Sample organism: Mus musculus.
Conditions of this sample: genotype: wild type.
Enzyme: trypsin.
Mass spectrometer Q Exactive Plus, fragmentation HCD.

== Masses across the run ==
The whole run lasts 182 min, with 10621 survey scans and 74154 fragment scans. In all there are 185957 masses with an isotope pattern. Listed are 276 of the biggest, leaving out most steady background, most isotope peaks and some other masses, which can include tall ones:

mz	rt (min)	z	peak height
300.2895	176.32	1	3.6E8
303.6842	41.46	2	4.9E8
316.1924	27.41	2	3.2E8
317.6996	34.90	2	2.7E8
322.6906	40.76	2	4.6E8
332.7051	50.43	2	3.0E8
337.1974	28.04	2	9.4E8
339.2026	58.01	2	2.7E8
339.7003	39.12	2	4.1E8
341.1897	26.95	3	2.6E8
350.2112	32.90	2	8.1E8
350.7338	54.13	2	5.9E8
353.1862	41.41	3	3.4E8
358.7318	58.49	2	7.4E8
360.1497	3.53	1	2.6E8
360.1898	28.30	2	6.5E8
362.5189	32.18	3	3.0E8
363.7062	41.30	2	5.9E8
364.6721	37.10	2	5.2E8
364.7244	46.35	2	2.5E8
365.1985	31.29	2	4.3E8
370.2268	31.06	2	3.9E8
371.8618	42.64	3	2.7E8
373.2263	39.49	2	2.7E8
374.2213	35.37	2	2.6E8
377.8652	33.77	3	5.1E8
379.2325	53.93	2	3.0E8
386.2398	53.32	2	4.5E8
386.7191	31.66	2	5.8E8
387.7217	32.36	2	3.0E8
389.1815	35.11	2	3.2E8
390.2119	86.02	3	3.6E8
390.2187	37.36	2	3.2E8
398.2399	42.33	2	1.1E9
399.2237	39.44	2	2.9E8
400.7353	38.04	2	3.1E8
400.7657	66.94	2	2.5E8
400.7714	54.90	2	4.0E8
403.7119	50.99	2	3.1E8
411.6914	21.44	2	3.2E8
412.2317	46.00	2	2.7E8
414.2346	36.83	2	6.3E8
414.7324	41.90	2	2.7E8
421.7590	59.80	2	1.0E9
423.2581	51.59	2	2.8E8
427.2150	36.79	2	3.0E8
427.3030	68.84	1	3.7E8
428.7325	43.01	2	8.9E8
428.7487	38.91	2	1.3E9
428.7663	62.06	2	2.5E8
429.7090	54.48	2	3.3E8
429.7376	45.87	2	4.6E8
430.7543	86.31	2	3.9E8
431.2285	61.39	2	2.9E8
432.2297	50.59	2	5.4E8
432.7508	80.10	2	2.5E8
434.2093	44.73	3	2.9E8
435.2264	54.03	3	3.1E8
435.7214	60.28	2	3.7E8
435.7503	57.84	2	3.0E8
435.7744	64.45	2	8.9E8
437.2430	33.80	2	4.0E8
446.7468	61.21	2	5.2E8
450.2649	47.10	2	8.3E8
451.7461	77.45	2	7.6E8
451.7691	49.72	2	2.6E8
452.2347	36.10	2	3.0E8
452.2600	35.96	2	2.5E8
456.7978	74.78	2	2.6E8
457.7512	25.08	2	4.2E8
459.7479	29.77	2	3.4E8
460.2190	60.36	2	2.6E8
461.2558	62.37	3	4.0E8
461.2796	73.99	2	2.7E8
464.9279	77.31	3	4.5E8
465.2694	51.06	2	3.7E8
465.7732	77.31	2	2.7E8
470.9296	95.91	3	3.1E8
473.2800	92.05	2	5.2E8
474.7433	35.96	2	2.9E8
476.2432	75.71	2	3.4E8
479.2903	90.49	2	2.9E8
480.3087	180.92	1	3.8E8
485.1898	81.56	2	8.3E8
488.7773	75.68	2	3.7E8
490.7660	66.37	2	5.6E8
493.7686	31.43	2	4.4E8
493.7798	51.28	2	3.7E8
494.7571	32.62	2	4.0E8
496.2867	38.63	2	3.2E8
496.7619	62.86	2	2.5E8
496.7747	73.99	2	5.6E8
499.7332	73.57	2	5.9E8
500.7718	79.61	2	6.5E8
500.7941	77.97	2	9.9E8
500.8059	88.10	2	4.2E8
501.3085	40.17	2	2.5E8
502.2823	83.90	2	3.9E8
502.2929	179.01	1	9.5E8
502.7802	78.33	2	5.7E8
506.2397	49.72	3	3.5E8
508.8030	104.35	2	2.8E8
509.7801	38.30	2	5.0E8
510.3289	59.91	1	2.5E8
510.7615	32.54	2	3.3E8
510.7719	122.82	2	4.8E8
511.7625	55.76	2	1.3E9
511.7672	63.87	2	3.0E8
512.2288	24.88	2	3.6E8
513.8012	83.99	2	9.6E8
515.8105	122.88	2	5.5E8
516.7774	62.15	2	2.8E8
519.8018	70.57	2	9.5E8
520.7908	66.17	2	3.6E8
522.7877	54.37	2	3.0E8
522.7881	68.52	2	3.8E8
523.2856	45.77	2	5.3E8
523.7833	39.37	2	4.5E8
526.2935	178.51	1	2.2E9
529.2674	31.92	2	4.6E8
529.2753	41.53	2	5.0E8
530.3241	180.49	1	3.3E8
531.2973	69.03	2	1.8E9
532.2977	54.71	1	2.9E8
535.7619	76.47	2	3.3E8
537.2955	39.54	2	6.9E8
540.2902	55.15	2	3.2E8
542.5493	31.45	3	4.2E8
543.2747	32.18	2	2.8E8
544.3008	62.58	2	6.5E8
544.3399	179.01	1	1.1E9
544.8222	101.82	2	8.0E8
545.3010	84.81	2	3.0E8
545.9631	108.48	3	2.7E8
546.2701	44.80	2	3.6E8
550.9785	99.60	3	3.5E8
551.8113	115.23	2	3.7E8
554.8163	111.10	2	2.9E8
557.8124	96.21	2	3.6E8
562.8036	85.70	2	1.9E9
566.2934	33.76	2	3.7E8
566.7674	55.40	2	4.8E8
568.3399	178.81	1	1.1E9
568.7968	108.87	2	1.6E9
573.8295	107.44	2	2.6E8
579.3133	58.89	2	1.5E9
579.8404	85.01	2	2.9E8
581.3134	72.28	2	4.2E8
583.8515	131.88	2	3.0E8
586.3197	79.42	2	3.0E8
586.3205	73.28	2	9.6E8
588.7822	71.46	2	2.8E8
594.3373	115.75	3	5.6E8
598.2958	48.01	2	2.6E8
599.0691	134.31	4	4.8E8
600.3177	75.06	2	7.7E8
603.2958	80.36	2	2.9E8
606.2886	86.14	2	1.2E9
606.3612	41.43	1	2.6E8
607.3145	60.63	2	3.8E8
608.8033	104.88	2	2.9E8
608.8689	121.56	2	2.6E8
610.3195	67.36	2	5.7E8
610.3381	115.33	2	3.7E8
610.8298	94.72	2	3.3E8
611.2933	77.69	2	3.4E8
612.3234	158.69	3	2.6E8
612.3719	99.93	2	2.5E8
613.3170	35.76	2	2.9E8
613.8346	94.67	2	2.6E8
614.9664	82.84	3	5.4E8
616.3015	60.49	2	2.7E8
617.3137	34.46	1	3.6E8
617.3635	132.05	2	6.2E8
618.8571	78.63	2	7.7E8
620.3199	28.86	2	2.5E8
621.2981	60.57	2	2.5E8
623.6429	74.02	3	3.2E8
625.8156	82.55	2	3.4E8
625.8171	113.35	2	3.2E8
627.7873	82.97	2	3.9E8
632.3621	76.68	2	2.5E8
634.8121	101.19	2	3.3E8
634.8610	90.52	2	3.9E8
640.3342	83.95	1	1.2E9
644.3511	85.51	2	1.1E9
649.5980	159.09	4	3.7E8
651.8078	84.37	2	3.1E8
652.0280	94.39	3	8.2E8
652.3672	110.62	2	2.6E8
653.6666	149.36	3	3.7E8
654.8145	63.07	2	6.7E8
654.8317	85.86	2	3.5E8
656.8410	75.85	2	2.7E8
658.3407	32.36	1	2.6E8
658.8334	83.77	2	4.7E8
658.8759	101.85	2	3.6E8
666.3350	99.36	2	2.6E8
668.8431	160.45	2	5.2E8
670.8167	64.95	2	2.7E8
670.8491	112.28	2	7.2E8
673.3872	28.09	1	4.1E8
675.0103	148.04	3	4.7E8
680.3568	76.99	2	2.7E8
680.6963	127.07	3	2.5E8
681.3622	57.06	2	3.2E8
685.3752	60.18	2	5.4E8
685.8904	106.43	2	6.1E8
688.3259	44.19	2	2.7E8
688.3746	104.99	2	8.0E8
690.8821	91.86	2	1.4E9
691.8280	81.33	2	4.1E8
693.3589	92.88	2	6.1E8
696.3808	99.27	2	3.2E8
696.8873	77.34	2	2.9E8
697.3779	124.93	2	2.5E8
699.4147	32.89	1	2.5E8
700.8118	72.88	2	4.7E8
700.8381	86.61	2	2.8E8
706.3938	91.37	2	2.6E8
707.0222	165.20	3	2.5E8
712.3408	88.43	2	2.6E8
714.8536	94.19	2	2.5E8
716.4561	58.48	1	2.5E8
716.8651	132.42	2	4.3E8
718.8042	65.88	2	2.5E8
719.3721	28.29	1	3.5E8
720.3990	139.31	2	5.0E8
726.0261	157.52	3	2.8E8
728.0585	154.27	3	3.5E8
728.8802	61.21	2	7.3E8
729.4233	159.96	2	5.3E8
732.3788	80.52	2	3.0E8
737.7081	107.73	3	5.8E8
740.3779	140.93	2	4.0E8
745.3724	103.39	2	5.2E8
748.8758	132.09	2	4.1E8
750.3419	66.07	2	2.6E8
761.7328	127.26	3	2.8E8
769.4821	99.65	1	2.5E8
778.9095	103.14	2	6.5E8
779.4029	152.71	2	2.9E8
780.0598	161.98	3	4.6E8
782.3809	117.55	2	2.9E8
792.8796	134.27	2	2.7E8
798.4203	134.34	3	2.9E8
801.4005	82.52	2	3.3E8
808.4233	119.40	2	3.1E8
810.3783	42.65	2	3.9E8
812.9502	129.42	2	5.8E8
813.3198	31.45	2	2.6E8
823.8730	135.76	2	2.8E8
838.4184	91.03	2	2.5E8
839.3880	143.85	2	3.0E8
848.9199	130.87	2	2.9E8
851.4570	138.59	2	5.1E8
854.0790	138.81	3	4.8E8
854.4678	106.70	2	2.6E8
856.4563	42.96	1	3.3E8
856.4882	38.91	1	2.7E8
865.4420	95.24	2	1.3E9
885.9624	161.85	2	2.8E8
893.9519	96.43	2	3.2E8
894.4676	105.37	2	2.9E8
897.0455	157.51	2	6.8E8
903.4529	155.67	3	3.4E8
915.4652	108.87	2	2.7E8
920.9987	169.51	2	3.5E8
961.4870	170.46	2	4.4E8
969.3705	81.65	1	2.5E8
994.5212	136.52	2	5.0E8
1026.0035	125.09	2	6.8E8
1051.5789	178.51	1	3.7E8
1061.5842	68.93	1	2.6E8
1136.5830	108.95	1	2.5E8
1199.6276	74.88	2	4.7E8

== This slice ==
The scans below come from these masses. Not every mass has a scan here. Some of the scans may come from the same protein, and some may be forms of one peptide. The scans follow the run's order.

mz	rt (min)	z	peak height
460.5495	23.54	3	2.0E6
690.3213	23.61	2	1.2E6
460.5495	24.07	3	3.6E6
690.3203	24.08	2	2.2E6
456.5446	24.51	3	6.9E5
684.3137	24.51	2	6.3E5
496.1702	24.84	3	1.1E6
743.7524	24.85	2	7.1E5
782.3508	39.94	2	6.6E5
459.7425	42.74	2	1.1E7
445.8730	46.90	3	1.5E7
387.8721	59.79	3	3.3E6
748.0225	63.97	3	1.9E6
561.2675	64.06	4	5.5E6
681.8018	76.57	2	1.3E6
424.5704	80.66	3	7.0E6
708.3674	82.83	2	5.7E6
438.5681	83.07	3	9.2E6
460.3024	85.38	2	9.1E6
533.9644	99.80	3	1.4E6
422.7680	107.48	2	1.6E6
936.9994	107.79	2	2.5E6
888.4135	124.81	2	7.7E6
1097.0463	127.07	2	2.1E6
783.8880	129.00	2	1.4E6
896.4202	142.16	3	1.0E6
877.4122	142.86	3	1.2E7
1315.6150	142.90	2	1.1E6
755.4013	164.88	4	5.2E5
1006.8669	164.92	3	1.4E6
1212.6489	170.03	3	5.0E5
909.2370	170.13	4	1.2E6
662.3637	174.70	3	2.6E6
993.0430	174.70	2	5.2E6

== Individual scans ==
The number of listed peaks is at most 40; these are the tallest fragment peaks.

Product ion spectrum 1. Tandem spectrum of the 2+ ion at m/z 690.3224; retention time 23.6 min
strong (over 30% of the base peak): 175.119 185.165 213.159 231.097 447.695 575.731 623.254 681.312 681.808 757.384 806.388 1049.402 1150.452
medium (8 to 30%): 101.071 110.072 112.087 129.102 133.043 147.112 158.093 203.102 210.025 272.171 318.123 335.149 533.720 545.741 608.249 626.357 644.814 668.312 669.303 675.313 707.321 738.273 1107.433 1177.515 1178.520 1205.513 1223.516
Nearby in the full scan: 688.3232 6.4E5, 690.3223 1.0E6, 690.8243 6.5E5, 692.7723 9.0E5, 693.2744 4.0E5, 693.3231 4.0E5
Interpretation: LVTGDRN(deam)NSSC(cam)R
Match confidence: 99%
From: Gap junction alpha-1 protein (Gja1, P23242)
Peak labels: 112.087 = imm. R-NH3 | 133.043 = imm. C(cam) | 158.093 = y1-NH3 | 175.119 = y1 | 185.165 = a2 | 213.159 = b2 | 318.123 = y2-NH3 | 335.149 = y2 | 447.695 = y7++ | 533.720 = y9++ | 575.731 = y10-NH3++ | 623.254 = y5 | 681.312 = parent-H2O++ | 681.808 = parent-NH3++ | 738.273 = y6 | 757.384 = b7 | 1049.402 = y9-NH3 | 1150.452 = y10-NH3 | 1205.513 = b11

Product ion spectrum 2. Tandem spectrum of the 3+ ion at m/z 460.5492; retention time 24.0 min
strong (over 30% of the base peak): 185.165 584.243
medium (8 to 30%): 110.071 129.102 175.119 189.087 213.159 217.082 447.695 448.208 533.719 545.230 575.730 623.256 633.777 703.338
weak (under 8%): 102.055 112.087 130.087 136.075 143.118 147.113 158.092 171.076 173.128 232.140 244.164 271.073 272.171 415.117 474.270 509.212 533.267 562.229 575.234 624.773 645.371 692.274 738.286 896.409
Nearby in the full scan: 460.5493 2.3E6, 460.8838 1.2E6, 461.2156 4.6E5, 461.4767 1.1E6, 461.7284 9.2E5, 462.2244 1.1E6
Same neutral mass as scan 1, at another charge and at about the same time. Recurring here: that scan's b2, y1, y5, y6, y7++ and y9++.
Interpretation: LVTGDRN(deam)NSSC(cam)R
Match confidence: 95%
Alternatives: LVTGDRNN(deam)SSC(cam)R, 5%
Positional isomers that this scan does not fully resolve.
From: Gap junction alpha-1 protein (Gja1, P23242)
Peak labels for the first candidate: 112.087 = imm. R-NH3 | 158.092 = y1-NH3 | 175.119 = y1 | 185.165 = a2 | 213.159 = b2 | 447.695 = y7++ | 509.212 = y4 | 533.719 = y9++ | 575.234 = y10-H2O++ | 575.730 = y10-NH3++ | 584.243 = y10++ | 623.256 = y5 | 624.773 = y11-H2O++ | 633.777 = y11++ | 738.286 = y6

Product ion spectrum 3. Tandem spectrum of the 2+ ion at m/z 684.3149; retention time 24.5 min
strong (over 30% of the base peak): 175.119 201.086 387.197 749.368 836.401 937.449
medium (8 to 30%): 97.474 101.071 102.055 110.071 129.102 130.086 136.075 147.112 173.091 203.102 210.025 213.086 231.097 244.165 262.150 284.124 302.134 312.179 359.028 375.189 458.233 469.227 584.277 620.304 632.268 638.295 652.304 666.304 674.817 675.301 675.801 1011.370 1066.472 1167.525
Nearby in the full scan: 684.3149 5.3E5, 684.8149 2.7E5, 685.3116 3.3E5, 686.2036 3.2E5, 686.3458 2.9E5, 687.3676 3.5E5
Interpretation: AETETSPGHAPDR
Match confidence: 99%
From: Transmembrane protein 51 (Tmem51, Q99LG1)
Peak labels: 102.055 = imm. E | 110.071 = imm. H | 173.091 = a2 | 175.119 = y1 | 201.086 = b2 | 203.102 = ET-CO internal | 213.086 = PD internal | 231.097 = ET internal | 284.124 = b3-H2O | 302.134 = b3 | 375.189 = y7++ | 387.197 = y3 | 458.233 = y4 | 469.227 = y9++ | 584.277 = y11++ | 652.304 = y6 | 675.301 = parent-H2O++ | 675.801 = parent-NH3++ | 749.368 = y7 | 836.401 = y8 | 937.449 = y9 | 1066.472 = y10 | 1167.525 = y11

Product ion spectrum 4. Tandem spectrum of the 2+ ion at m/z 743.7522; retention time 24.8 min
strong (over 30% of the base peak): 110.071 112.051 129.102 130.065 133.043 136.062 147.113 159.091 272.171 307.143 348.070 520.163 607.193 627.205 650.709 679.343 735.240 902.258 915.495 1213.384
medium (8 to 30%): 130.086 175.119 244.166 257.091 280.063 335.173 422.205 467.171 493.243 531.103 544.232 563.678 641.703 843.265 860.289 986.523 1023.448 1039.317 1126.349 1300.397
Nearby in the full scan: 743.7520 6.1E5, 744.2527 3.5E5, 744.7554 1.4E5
Interpretation: WSSSHC(cam)DC(cam)C(cam)C(cam)K
Match confidence: 99%
From: BTB/POZ domain-containing protein KCTD16 (Kctd16, Q5DTY9)
Peak labels: 110.071 = imm. H | 129.102 = y1-H2O | 130.086 = y1-NH3 | 133.043 = imm. C(cam) | 147.113 = y1 | 159.091 = imm. W | 307.143 = y2 | 467.171 = y3 | 520.163 = y7++ | 563.678 = y8++ | 607.193 = y9++ | 627.205 = y4 | 641.703 = y10-H2O++ | 650.709 = y10++ | 735.240 = parent-NH3++ | 860.289 = b7 | 902.258 = y6 | 1039.317 = y7 | 1126.349 = y8 | 1213.384 = y9 | 1300.397 = y10

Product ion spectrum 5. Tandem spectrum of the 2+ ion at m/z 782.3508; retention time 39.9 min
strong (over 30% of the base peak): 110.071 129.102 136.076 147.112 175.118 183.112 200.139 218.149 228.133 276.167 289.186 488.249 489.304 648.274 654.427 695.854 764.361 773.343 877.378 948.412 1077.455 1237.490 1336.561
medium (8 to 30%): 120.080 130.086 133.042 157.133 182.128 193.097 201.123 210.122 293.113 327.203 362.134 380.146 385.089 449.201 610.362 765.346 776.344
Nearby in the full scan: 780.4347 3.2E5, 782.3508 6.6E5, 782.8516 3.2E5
Interpretation: QVVC(cam)EATQC(cam)PDTR
Match confidence: 99%
From: Importin subunit beta-1 (Kpnb1, P70168)
Peak labels: 133.042 = imm. C(cam) | 175.118 = y1 | 200.139 = a2 | 210.122 = b2-H2O | 228.133 = b2 | 276.167 = y2 | 327.203 = b3 | 488.249 = y4 | 648.274 = y5 | 773.343 = parent-H2O++ | 776.344 = y6 | 877.378 = y7 | 948.412 = y8 | 1077.455 = y9 | 1237.490 = y10 | 1336.561 = y11

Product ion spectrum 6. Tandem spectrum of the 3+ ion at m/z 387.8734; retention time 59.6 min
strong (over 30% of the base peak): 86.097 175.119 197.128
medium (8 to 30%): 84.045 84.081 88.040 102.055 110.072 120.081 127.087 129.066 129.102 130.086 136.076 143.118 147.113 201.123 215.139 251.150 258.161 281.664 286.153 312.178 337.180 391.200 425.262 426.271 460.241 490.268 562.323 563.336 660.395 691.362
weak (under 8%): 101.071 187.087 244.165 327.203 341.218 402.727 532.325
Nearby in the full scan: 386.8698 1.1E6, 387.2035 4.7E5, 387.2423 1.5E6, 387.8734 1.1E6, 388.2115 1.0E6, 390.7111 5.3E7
Interpretation: EIDLEHLHR
Match confidence: 99%
From: Glutamate receptor ionotropic, delta-2 (Grid2, Q61625)
Peak labels: 84.045 = imm. E-H2O | 86.097 = imm. L/I | 88.040 = imm. D | 102.055 = a1 | 110.072 = imm. H | 175.119 = y1 | 215.139 = a2 | 251.150 = HL internal | 281.664 = y4++ | 312.178 = y2 | 337.180 = y5-H2O++ | 402.727 = y6++ | 425.262 = y3 | 460.241 = y7++ | 562.323 = y4 | 691.362 = y5

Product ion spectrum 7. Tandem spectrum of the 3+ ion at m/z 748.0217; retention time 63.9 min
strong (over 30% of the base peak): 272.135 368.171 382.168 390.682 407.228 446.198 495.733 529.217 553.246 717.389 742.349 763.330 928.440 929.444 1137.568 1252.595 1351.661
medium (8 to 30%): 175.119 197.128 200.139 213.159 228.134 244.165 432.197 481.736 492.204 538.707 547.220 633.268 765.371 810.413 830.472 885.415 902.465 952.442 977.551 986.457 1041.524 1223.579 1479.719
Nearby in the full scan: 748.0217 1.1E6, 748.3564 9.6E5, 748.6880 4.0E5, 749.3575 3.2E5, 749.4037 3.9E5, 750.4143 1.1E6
Interpretation: RDPC(cam)PHQVDC(cam)FLSRPTEK
Match confidence: 99%
From: Gap junction alpha-1 protein (Gja1, P23242)
Peak labels: 200.139 = QV-CO internal | 228.134 = QV internal | 272.135 = b2 | 382.168 = b6++ | 407.228 = y7-NH3++ | 446.198 = b7++ | 492.204 = PC(cam)PH internal | 495.733 = b8++ | 529.217 = b4 | 553.246 = b9++ | 717.389 = y6 | 742.349 = parent-NH3+++ | 763.330 = b6 | 830.472 = y7 | 928.440 = y15-H2O++ | 1137.568 = y9 | 1252.595 = y10 | 1351.661 = y11 | 1479.719 = y12

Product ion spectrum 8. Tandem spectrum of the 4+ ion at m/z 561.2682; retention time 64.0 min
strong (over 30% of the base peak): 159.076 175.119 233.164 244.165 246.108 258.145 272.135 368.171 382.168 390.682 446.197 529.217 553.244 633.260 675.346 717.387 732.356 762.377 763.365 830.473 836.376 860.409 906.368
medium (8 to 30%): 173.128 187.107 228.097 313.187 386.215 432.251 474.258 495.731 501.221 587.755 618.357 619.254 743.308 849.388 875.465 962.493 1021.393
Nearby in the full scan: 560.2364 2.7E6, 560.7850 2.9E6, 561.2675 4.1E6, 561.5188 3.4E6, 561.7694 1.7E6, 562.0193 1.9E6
Same neutral mass as scan 7, in a different charge state and at about the same time. Shared peaks include scan 7's b2, b4, b6++, b7++, b8++, b9++, y6 and y7.
Interpretation: RDPC(cam)PHQVDC(cam)FLSRPTEK
Match confidence: 99%
From: Gap junction alpha-1 protein (Gja1, P23242)
Peak labels: 258.145 = y2-H2O | 272.135 = b2 | 382.168 = b6++ | 446.197 = b7++ | 474.258 = y4 | 495.731 = b8++ | 501.221 = a4 | 529.217 = b4 | 553.244 = b9++ | 633.260 = b10++ | 717.387 = y6 | 830.473 = y7

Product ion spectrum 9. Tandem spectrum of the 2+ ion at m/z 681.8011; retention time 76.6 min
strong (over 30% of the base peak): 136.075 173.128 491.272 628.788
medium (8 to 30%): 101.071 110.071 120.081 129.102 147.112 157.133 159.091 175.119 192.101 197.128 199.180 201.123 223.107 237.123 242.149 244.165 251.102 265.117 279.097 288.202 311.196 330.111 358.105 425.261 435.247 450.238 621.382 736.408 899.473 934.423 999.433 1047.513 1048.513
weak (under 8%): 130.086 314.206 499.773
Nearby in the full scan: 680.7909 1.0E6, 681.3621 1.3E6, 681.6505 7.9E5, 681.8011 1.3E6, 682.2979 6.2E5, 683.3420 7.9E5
Interpretation: WSYVAYNESDK isolated at M+1
Match confidence: 25%
Alternatives: WSYVAYN(deam)ESDK, 10%
A deamidated peptide is hard to tell from a heavier isotope of the unmodified one.
From: GPI inositol-deacylase (Pgap1, Q3UUQ7), if the peptide is right
Peak labels for the first candidate: 129.102 = y1-H2O | 130.086 = y1-NH3 | 136.075 = imm. Y | 147.112 = y1 | 159.091 = imm. W

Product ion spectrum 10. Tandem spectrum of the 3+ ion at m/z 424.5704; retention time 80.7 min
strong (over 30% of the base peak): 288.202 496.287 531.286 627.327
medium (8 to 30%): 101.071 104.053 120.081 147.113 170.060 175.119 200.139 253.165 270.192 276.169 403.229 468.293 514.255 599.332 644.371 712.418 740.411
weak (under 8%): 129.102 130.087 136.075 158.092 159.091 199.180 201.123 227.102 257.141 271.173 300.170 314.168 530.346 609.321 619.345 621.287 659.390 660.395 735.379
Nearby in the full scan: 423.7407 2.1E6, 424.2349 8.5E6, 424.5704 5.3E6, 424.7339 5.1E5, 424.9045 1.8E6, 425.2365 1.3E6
Interpretation: LRPEMLQDLR isolated at M+1
Match confidence: 90%
From: Neuron-specific calcium-binding protein hippocalcin (Hpca, P84075)
Peak labels: 101.071 = imm. Q | 104.053 = imm. M | 158.092 = y1-NH3 | 175.119 = y1 | 227.102 = PE internal | 253.165 = b2-NH3 | 257.141 = y4-H2O++ | 270.192 = b2 | 271.173 = y2-NH3 | 288.202 = y2 | 314.168 = b5++ | 403.229 = y3 | 468.293 = a4 | 496.287 = b4 | 514.255 = y4-NH3 | 531.286 = y4 | 599.332 = a5 | 609.321 = b5-H2O | 627.327 = b5 | 644.371 = y5 | 712.418 = a6 | 740.411 = b6

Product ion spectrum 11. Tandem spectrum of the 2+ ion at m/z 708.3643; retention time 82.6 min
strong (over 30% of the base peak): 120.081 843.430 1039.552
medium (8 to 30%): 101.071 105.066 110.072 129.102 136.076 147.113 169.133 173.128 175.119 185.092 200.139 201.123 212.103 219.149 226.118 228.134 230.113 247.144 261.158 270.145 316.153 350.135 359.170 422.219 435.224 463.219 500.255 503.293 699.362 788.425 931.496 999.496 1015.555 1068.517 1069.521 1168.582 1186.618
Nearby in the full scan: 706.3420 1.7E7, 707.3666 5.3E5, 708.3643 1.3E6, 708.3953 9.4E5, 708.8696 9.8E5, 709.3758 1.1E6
Interpretation: QTFPVPQN(deam)ISQR
Match confidence: 65%
Alternatives: QTFPVPQ(deam)NISQR, 10%
Positional isomers that this scan does not fully resolve.
From: Glutamate receptor ionotropic, delta-2 (Grid2, Q61625), if the peptide is right
Peak labels for the first candidate: 101.071 = a1 | 120.081 = imm. F | 173.128 = IS-CO internal | 175.119 = y1 | 201.123 = IS internal | 212.103 = b2-H2O | 226.118 = PQ internal | 230.113 = b2 | 316.153 = N(deam)IS internal | 359.170 = b3-H2O | 422.219 = y7++ | 503.293 = y4 | 699.362 = parent-H2O++ | 843.430 = y7 | 1039.552 = y9 | 1186.618 = y10

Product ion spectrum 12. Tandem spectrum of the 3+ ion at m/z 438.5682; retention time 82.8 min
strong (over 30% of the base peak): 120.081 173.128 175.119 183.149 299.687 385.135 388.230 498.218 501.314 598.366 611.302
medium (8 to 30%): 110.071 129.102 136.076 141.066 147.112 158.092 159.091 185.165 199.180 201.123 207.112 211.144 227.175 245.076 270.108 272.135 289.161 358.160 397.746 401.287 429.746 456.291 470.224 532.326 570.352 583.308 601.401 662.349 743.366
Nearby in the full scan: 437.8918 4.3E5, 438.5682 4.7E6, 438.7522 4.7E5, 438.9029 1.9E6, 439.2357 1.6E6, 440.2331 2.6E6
Interpretation: SPSPTLGESLAPR isolated at M+2
Match confidence: 45%
Alternatives: QWERDGPRLR isolated at M+1, 5%
Different peptides fit this precursor.
From: Pleckstrin homology-like domain family B member 1 (Phldb1, Q6PDH0), if the peptide is right
Peak labels for the first candidate: 158.092 = y1-NH3 | 175.119 = y1 | 456.291 = y4 | 470.224 = b5 | 583.308 = b6

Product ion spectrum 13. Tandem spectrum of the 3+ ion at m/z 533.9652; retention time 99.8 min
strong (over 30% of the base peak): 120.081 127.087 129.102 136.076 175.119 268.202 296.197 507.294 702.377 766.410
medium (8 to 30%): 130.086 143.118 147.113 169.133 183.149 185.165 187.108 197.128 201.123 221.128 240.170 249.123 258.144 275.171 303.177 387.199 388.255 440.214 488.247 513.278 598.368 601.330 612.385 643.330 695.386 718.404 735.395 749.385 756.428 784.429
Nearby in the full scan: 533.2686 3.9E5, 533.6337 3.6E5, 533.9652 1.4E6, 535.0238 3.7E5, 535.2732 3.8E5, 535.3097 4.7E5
Interpretation: RADIGISALTITPDR isolated at M+1
Match confidence: 99%
From: Glutamate receptor ionotropic, delta-2 (Grid2, Q61625)
Peak labels: 175.119 = y1 | 258.144 = GIS internal | 387.199 = y3 | 488.247 = y4 | 513.278 = b5 | 601.330 = y5 | 695.386 = b7-H2O | 702.377 = y6 | 784.429 = b8

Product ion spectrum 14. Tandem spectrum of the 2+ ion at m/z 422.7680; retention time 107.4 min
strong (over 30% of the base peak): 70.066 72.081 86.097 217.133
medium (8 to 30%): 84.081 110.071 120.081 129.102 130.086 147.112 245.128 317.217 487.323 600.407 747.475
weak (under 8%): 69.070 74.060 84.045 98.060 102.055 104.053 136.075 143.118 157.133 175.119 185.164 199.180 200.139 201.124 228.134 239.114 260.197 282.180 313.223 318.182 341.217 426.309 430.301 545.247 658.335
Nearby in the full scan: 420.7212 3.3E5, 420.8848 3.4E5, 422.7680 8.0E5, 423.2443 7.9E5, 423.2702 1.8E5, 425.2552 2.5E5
Interpretation: PFLGIGLK
Match confidence: 99%
From: Importin subunit beta-1 (Kpnb1, P70168)
Peak labels: 70.066 = imm. P | 84.081 = imm. K-NH3 | 86.097 = imm. L/I | 120.081 = imm. F | 129.102 = y1-H2O | 130.086 = y1-NH3 | 147.112 = y1 | 217.133 = a2 | 228.134 = GIG internal | 245.128 = b2 | 260.197 = y2 | 317.217 = y3 | 318.182 = FLG internal | 341.217 = LGIG internal | 430.301 = y4 | 487.323 = y5 | 600.407 = y6 | 747.475 = y7

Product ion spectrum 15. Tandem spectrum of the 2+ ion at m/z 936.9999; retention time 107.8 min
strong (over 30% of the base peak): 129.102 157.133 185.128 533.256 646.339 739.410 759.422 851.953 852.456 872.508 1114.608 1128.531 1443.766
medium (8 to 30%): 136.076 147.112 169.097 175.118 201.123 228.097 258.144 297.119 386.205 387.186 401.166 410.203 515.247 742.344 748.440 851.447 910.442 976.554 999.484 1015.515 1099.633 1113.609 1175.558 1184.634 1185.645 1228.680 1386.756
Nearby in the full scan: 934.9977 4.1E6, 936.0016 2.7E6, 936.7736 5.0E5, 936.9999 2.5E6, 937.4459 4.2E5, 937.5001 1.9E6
Interpretation: ALSSAGGTENLILLEQEK
Match confidence: 99%
From: Beta-adducin (Add2, Q9QYB8)
Peak labels: 129.102 = y1-H2O | 147.112 = y1 | 157.133 = a2 | 185.128 = b2 | 201.123 = LS internal | 258.144 = y2-H2O | 386.205 = y3-H2O | 387.186 = y3-NH3 | 515.247 = y4-H2O | 533.256 = y4 | 646.339 = y5 | 759.422 = y6 | 872.508 = y7 | 1099.633 = y9 | 1228.680 = y10 | 1386.756 = y12 | 1443.766 = y13

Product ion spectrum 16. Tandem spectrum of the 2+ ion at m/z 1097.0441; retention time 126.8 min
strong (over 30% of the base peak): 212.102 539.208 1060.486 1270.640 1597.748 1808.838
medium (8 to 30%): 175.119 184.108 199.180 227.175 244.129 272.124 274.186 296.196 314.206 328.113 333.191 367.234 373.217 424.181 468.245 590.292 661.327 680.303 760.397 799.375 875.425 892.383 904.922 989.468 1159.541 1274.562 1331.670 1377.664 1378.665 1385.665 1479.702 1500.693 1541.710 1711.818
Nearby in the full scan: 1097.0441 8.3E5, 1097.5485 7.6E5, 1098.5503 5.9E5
Interpretation: LLSAPNPDDPLANDVAEQWK
Match confidence: 99%
From: Ubiquitin-conjugating enzyme E2 N (Ube2n, P61089)
Peak labels: 184.108 = PN-CO internal | 199.180 = a2 | 212.102 = PN internal | 227.175 = b2 | 296.196 = b3-H2O | 314.206 = b3 | 328.113 = PDD internal | 333.191 = y2 | 367.234 = b4-H2O | 424.181 = PNPD internal | 539.208 = PNPDD internal | 590.292 = y4 | 661.327 = y5 | 760.397 = y6 | 799.375 = y14++ | 875.425 = y7 | 904.922 = y16++ | 989.468 = y8 | 1270.640 = y11 | 1385.665 = y12 | 1500.693 = y13 | 1597.748 = y14 | 1808.838 = y16

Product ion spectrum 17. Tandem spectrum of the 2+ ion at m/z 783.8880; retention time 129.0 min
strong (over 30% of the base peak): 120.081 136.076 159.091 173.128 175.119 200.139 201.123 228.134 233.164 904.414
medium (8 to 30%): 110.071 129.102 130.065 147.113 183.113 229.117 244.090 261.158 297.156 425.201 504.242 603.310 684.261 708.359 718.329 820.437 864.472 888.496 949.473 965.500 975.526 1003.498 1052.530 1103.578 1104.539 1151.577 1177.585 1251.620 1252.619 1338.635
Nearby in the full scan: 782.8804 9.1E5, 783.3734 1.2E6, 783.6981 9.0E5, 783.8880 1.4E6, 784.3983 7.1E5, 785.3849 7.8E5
Interpretation: NISFTVWDVGGQDK isolated at M+1
Match confidence: 90%
From: ADP-ribosylation factor 1 (Arf1, P84078) (or a close relative)
Peak labels: 120.081 = imm. F | 129.102 = y1-H2O | 147.113 = y1 | 159.091 = imm. W | 173.128 = IS-CO internal | 183.113 = IS-H2O internal | 200.139 = a2 | 201.123 = IS internal | 228.134 = b2 | 297.156 = b3-H2O | 504.242 = y5 | 603.310 = y6 | 718.329 = y7 | 904.414 = y8 | 1003.498 = y9 | 1104.539 = y10 | 1338.635 = y12

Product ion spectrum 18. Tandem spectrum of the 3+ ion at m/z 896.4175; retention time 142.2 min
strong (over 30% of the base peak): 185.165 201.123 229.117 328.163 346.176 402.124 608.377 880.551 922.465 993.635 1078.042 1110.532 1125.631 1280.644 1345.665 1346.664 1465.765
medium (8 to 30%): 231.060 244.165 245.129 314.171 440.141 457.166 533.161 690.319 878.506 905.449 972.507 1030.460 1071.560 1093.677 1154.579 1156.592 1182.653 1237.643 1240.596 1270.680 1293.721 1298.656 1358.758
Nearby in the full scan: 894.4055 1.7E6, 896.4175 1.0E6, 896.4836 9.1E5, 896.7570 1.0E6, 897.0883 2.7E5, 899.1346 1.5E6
Interpretation: DDGNMPDVPSH(cam)PQDPLGPSLDWLK
Match confidence: 30%
Alternatives: DDGNMPDVPSHPQDPLGPSLD(cam)WLK, 5%
Positional isomers that this scan does not fully resolve.
From: NADH dehydrogenase [ubiquinone] 1 alpha subcomplex subunit 3 (Ndufa3, Q9CQ91), if the peptide is right
Peak labels for the first candidate: 231.060 = b2 | 402.124 = b4 | 533.161 = b5 | 690.319 = PDVPSH(cam) internal | 922.465 = y16++ | 1078.042 = y19++ | 1125.631 = y10 | 1465.765 = y13

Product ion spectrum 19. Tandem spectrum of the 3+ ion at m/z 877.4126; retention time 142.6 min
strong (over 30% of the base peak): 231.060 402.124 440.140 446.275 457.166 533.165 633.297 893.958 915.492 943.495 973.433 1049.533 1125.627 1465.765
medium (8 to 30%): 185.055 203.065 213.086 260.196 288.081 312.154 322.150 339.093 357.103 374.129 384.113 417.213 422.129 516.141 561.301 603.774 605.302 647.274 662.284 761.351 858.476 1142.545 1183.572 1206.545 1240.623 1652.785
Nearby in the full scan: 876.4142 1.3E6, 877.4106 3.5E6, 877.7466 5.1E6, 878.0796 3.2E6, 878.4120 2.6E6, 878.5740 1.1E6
Interpretation: DDGNMPDVPSHPQDPLGPSLDWLK
Match confidence: 99%
From: NADH dehydrogenase [ubiquinone] 1 alpha subcomplex subunit 3 (Ndufa3, Q9CQ91)
Peak labels: 203.065 = a2 | 213.086 = PD internal | 231.060 = b2 | 260.196 = y2 | 288.081 = b3 | 312.154 = PDV internal | 322.150 = PSH internal | 374.129 = a4 | 384.113 = b4-H2O | 402.124 = b4 | 446.275 = y3 | 516.141 = b5-NH3 | 533.165 = b5 | 561.301 = y4 | 633.297 = PDVPSH internal | 662.284 = PSHPQD internal | 858.476 = y7 | 893.958 = y16++ | 915.492 = y8 | 943.495 = y17++ | 1049.533 = y19++ | 1125.627 = y10 | 1465.765 = y13

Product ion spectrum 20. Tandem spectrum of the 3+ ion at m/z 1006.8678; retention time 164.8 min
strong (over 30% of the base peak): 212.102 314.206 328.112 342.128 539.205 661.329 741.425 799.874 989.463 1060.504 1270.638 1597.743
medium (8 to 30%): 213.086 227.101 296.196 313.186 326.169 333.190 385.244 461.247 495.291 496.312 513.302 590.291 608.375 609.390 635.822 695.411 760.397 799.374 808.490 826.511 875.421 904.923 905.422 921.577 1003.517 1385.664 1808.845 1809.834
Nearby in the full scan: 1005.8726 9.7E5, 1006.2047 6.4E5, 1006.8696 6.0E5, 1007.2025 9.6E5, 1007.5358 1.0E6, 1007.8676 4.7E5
Compared with scan 16, this peptide measures about 825.51 Da heavier. Recurring here: scan 16's y7, y8, y11, y12, y14, y14++, y16 and y16++.
Interpretation: TVLLSIQALLSAPNPDDPLANDVAEQWK
Match confidence: 99%
From: Ubiquitin-conjugating enzyme E2 N (Ube2n, P61089)
Peak labels: 212.102 = PN internal | 213.086 = PD internal | 296.196 = b3-H2O | 313.186 = IQA internal | 314.206 = b3 | 326.169 = DPL internal | 328.112 = PDD internal | 333.190 = y2 | 385.244 = ALLS internal | 461.247 = y3 | 496.312 = b5-H2O | 539.205 = PNPDD internal | 590.291 = y4 | 609.390 = b6-H2O | 635.822 = y11++ | 661.329 = y5 | 760.397 = y6 | 799.374 = y14++ | 799.874 = y14++ iso1 | 808.490 = b8-H2O | 875.421 = y7 | 904.923 = y16++ | 905.422 = y16++ iso1 | 921.577 = b9-H2O | 989.463 = y8 | 1060.504 = y9 | 1270.638 = y11 | 1385.664 = y12 | 1597.743 = y14 | 1808.845 = y16 | 1809.834 = y16 iso1

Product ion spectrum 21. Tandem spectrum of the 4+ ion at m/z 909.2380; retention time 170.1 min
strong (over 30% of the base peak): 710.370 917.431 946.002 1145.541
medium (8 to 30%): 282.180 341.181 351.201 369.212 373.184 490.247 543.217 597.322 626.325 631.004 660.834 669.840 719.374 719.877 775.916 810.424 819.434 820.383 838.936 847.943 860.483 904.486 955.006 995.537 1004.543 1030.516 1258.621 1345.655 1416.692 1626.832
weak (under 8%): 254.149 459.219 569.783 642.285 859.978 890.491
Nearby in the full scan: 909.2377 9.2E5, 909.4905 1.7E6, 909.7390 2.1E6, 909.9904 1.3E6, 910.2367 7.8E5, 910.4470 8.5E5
Interpretation: GDVREPFHSILSVLSGLTVPIASIDIPSGWDVEK
Match confidence: 99%
From: NAD(P)H-hydrate epimerase (Naxe, Q8K4Z3)
Peak labels: 282.180 = PIA internal | 369.212 = PIAS internal | 459.219 = y8++ | 490.247 = y4 | 543.217 = PSGWD internal | 569.783 = b10++ | 597.322 = PIASID internal | 626.325 = b11++ | 642.285 = PSGWDV internal | 660.834 = b12-H2O++ | 669.840 = b12++ | 710.370 = b13-H2O++ | 719.374 = b13++ | 719.877 = b13++ iso1 | 775.916 = b14++ | 810.424 = b15-H2O++ | 819.434 = b15++ | 820.383 = y7 | 838.936 = b16-H2O++ | 847.943 = b16++ | 904.486 = b17++ | 917.431 = y8 | 946.002 = b18-H2O++ | 955.006 = b18++ | 995.537 = b19-H2O++ | 1004.543 = b19++ | 1030.516 = y9 | 1145.541 = y10 | 1258.621 = y11 | 1345.655 = y12 | 1416.692 = y13 | 1626.832 = y15

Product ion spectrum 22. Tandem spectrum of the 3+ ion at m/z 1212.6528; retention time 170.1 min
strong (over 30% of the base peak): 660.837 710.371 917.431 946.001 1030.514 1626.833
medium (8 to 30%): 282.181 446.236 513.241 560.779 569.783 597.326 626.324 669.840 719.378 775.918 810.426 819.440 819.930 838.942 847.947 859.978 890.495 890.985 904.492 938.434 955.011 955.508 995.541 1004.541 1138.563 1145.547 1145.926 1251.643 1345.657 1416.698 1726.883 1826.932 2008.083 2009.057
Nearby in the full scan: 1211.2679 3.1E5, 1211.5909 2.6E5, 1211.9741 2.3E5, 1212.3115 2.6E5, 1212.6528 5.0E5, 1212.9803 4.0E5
Interpretation: GDVREPFHSILSVLSGLTVPIASIDIPSGWDVEK isolated at M+2
Match confidence: 99%
From: NAD(P)H-hydrate epimerase (Naxe, Q8K4Z3)
Peak labels: 282.181 = PIA internal | 513.241 = b9++ | 560.779 = b10-H2O++ | 569.783 = b10++ | 597.326 = PIASID internal | 626.324 = b11++ | 660.837 = b12-H2O++ | 669.840 = b12++ | 710.371 = b13-H2O++ | 719.378 = b13++ | 775.918 = b14++ | 810.426 = b15-H2O++ | 819.440 = b15++ | 838.942 = b16-H2O++ | 847.947 = b16++ | 904.492 = b17++ | 917.431 = y8 | 938.434 = b8 | 946.001 = b18-H2O++ | 955.011 = b18++ | 955.508 = b18++ iso1 | 995.541 = b19-H2O++ | 1004.541 = b19++ | 1030.514 = y9 | 1138.563 = b10 | 1145.547 = y10 | 1251.643 = b11 | 1345.657 = y12 | 1416.698 = y13 | 1626.833 = y15 | 1826.932 = y17 | 2008.083 = b19

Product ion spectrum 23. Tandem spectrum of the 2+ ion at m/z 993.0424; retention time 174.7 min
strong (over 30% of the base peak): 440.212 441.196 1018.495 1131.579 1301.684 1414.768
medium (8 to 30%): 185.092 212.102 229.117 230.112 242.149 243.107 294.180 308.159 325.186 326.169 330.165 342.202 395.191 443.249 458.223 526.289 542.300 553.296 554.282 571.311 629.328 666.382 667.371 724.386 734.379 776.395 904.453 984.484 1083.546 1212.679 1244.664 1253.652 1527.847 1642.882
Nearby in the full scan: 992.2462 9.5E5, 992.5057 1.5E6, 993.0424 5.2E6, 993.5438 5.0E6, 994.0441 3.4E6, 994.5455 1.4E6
Interpretation: QTLDLLGLINQFSTFFK
Match confidence: 99%
From: G-protein coupled receptor 37-like 1 (Gpr37l1, Q99JG2)
Peak labels: 212.102 = b2-H2O | 229.117 = LD internal | 230.112 = b2 | 243.107 = NQ internal | 294.180 = y2 | 325.186 = b3-H2O | 326.169 = b3-NH3 | 330.165 = TLD internal | 342.202 = LDL internal | 440.212 = b4-H2O | 441.196 = b4-NH3 | 443.249 = TLDL internal | 458.223 = b4 | 542.300 = y4 | 553.296 = b5-H2O | 554.282 = b5-NH3 | 571.311 = b5 | 629.328 = y5 | 666.382 = b6-H2O | 724.386 = b7-NH3 | 776.395 = y6 | 904.453 = y7 | 1018.495 = y8 | 1131.579 = y9 | 1244.664 = y10 | 1301.684 = y11 | 1414.768 = y12 | 1527.847 = y13 | 1642.882 = y14

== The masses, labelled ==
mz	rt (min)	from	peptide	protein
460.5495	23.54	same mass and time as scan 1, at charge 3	LVTGDRN(deam)NSSC(cam)R	Gja1
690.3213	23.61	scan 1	LVTGDRN(deam)NSSC(cam)R	Gja1
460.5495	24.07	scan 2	LVTGDRN(deam)NSSC(cam)R (site uncertain)	Gja1
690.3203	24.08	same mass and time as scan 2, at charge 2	LVTGDRN(deam)NSSC(cam)R (site uncertain)	Gja1
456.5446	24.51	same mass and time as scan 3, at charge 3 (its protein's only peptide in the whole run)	AETETSPGHAPDR	Tmem51 (rests on one peptide)
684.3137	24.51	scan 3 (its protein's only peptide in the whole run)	AETETSPGHAPDR	Tmem51 (rests on one peptide)
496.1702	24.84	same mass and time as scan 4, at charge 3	WSSSHC(cam)DC(cam)C(cam)C(cam)K	Kctd16
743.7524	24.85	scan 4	WSSSHC(cam)DC(cam)C(cam)C(cam)K	Kctd16
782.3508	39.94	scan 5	QVVC(cam)EATQC(cam)PDTR	Kpnb1
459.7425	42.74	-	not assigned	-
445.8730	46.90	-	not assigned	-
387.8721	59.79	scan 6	EIDLEHLHR	Grid2
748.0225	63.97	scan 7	RDPC(cam)PHQVDC(cam)FLSRPTEK	Gja1
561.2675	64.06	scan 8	RDPC(cam)PHQVDC(cam)FLSRPTEK	Gja1
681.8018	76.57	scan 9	WSYVAYNESDK isolated at M+1 (only a guess)	Pgap1, if the peptide is right
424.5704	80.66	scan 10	LRPEMLQDLR isolated at M+1	Hpca
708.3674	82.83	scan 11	QTFPVPQN(deam)ISQR (uncertain)	Grid2, if the peptide is right
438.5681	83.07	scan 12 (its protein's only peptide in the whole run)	SPSPTLGESLAPR isolated at M+2 (only a guess)	Phldb1, if the peptide is right (rests on one peptide)
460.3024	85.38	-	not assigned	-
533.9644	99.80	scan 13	RADIGISALTITPDR isolated at M+1	Grid2
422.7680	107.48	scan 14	PFLGIGLK	Kpnb1
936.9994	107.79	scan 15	ALSSAGGTENLILLEQEK	Add2
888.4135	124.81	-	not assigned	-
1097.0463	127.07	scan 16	LLSAPNPDDPLANDVAEQWK	Ube2n
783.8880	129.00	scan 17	NISFTVWDVGGQDK isolated at M+1	Arf1 (or a close relative)
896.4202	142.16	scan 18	DDGNMPDVPSH(cam)PQDPLGPSLDWLK (only a guess)	Ndufa3, if the peptide is right
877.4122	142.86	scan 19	DDGNMPDVPSHPQDPLGPSLDWLK	Ndufa3
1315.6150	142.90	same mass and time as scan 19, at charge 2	DDGNMPDVPSHPQDPLGPSLDWLK	Ndufa3
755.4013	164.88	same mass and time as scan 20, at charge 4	TVLLSIQALLSAPNPDDPLANDVAEQWK	Ube2n
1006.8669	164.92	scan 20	TVLLSIQALLSAPNPDDPLANDVAEQWK	Ube2n
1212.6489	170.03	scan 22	GDVREPFHSILSVLSGLTVPIASIDIPSGWDVEK isolated at M+2	Naxe
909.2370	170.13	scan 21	GDVREPFHSILSVLSGLTVPIASIDIPSGWDVEK	Naxe
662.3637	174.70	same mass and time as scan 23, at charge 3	QTLDLLGLINQFSTFFK	Gpr37l1
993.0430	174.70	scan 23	QTLDLLGLINQFSTFFK	Gpr37l1

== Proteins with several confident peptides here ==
- Scans 1, 2, 7 and 8: 2 peptides of Gap junction alpha-1 protein (Gja1, P23242). These scans cover residues 189-206 and 288-299 of its 382 residues.
- Scans 5 and 14: 2 peptides of Importin subunit beta-1 (Kpnb1, P70168). These scans cover residues 220-232 and 652-659 of its 876 residues.
- Scans 6 and 13: 2 peptides of Glutamate receptor ionotropic, delta-2 (Grid2, Q61625). These scans cover residues 516-530 and 871-879 of its 1007 residues. Scan 11 may belong here too.
- Scans 16 and 20: 2 peptides of Ubiquitin-conjugating enzyme E2 N (Ube2n, P61089). These scans cover residues 103-130 of its 152 residues.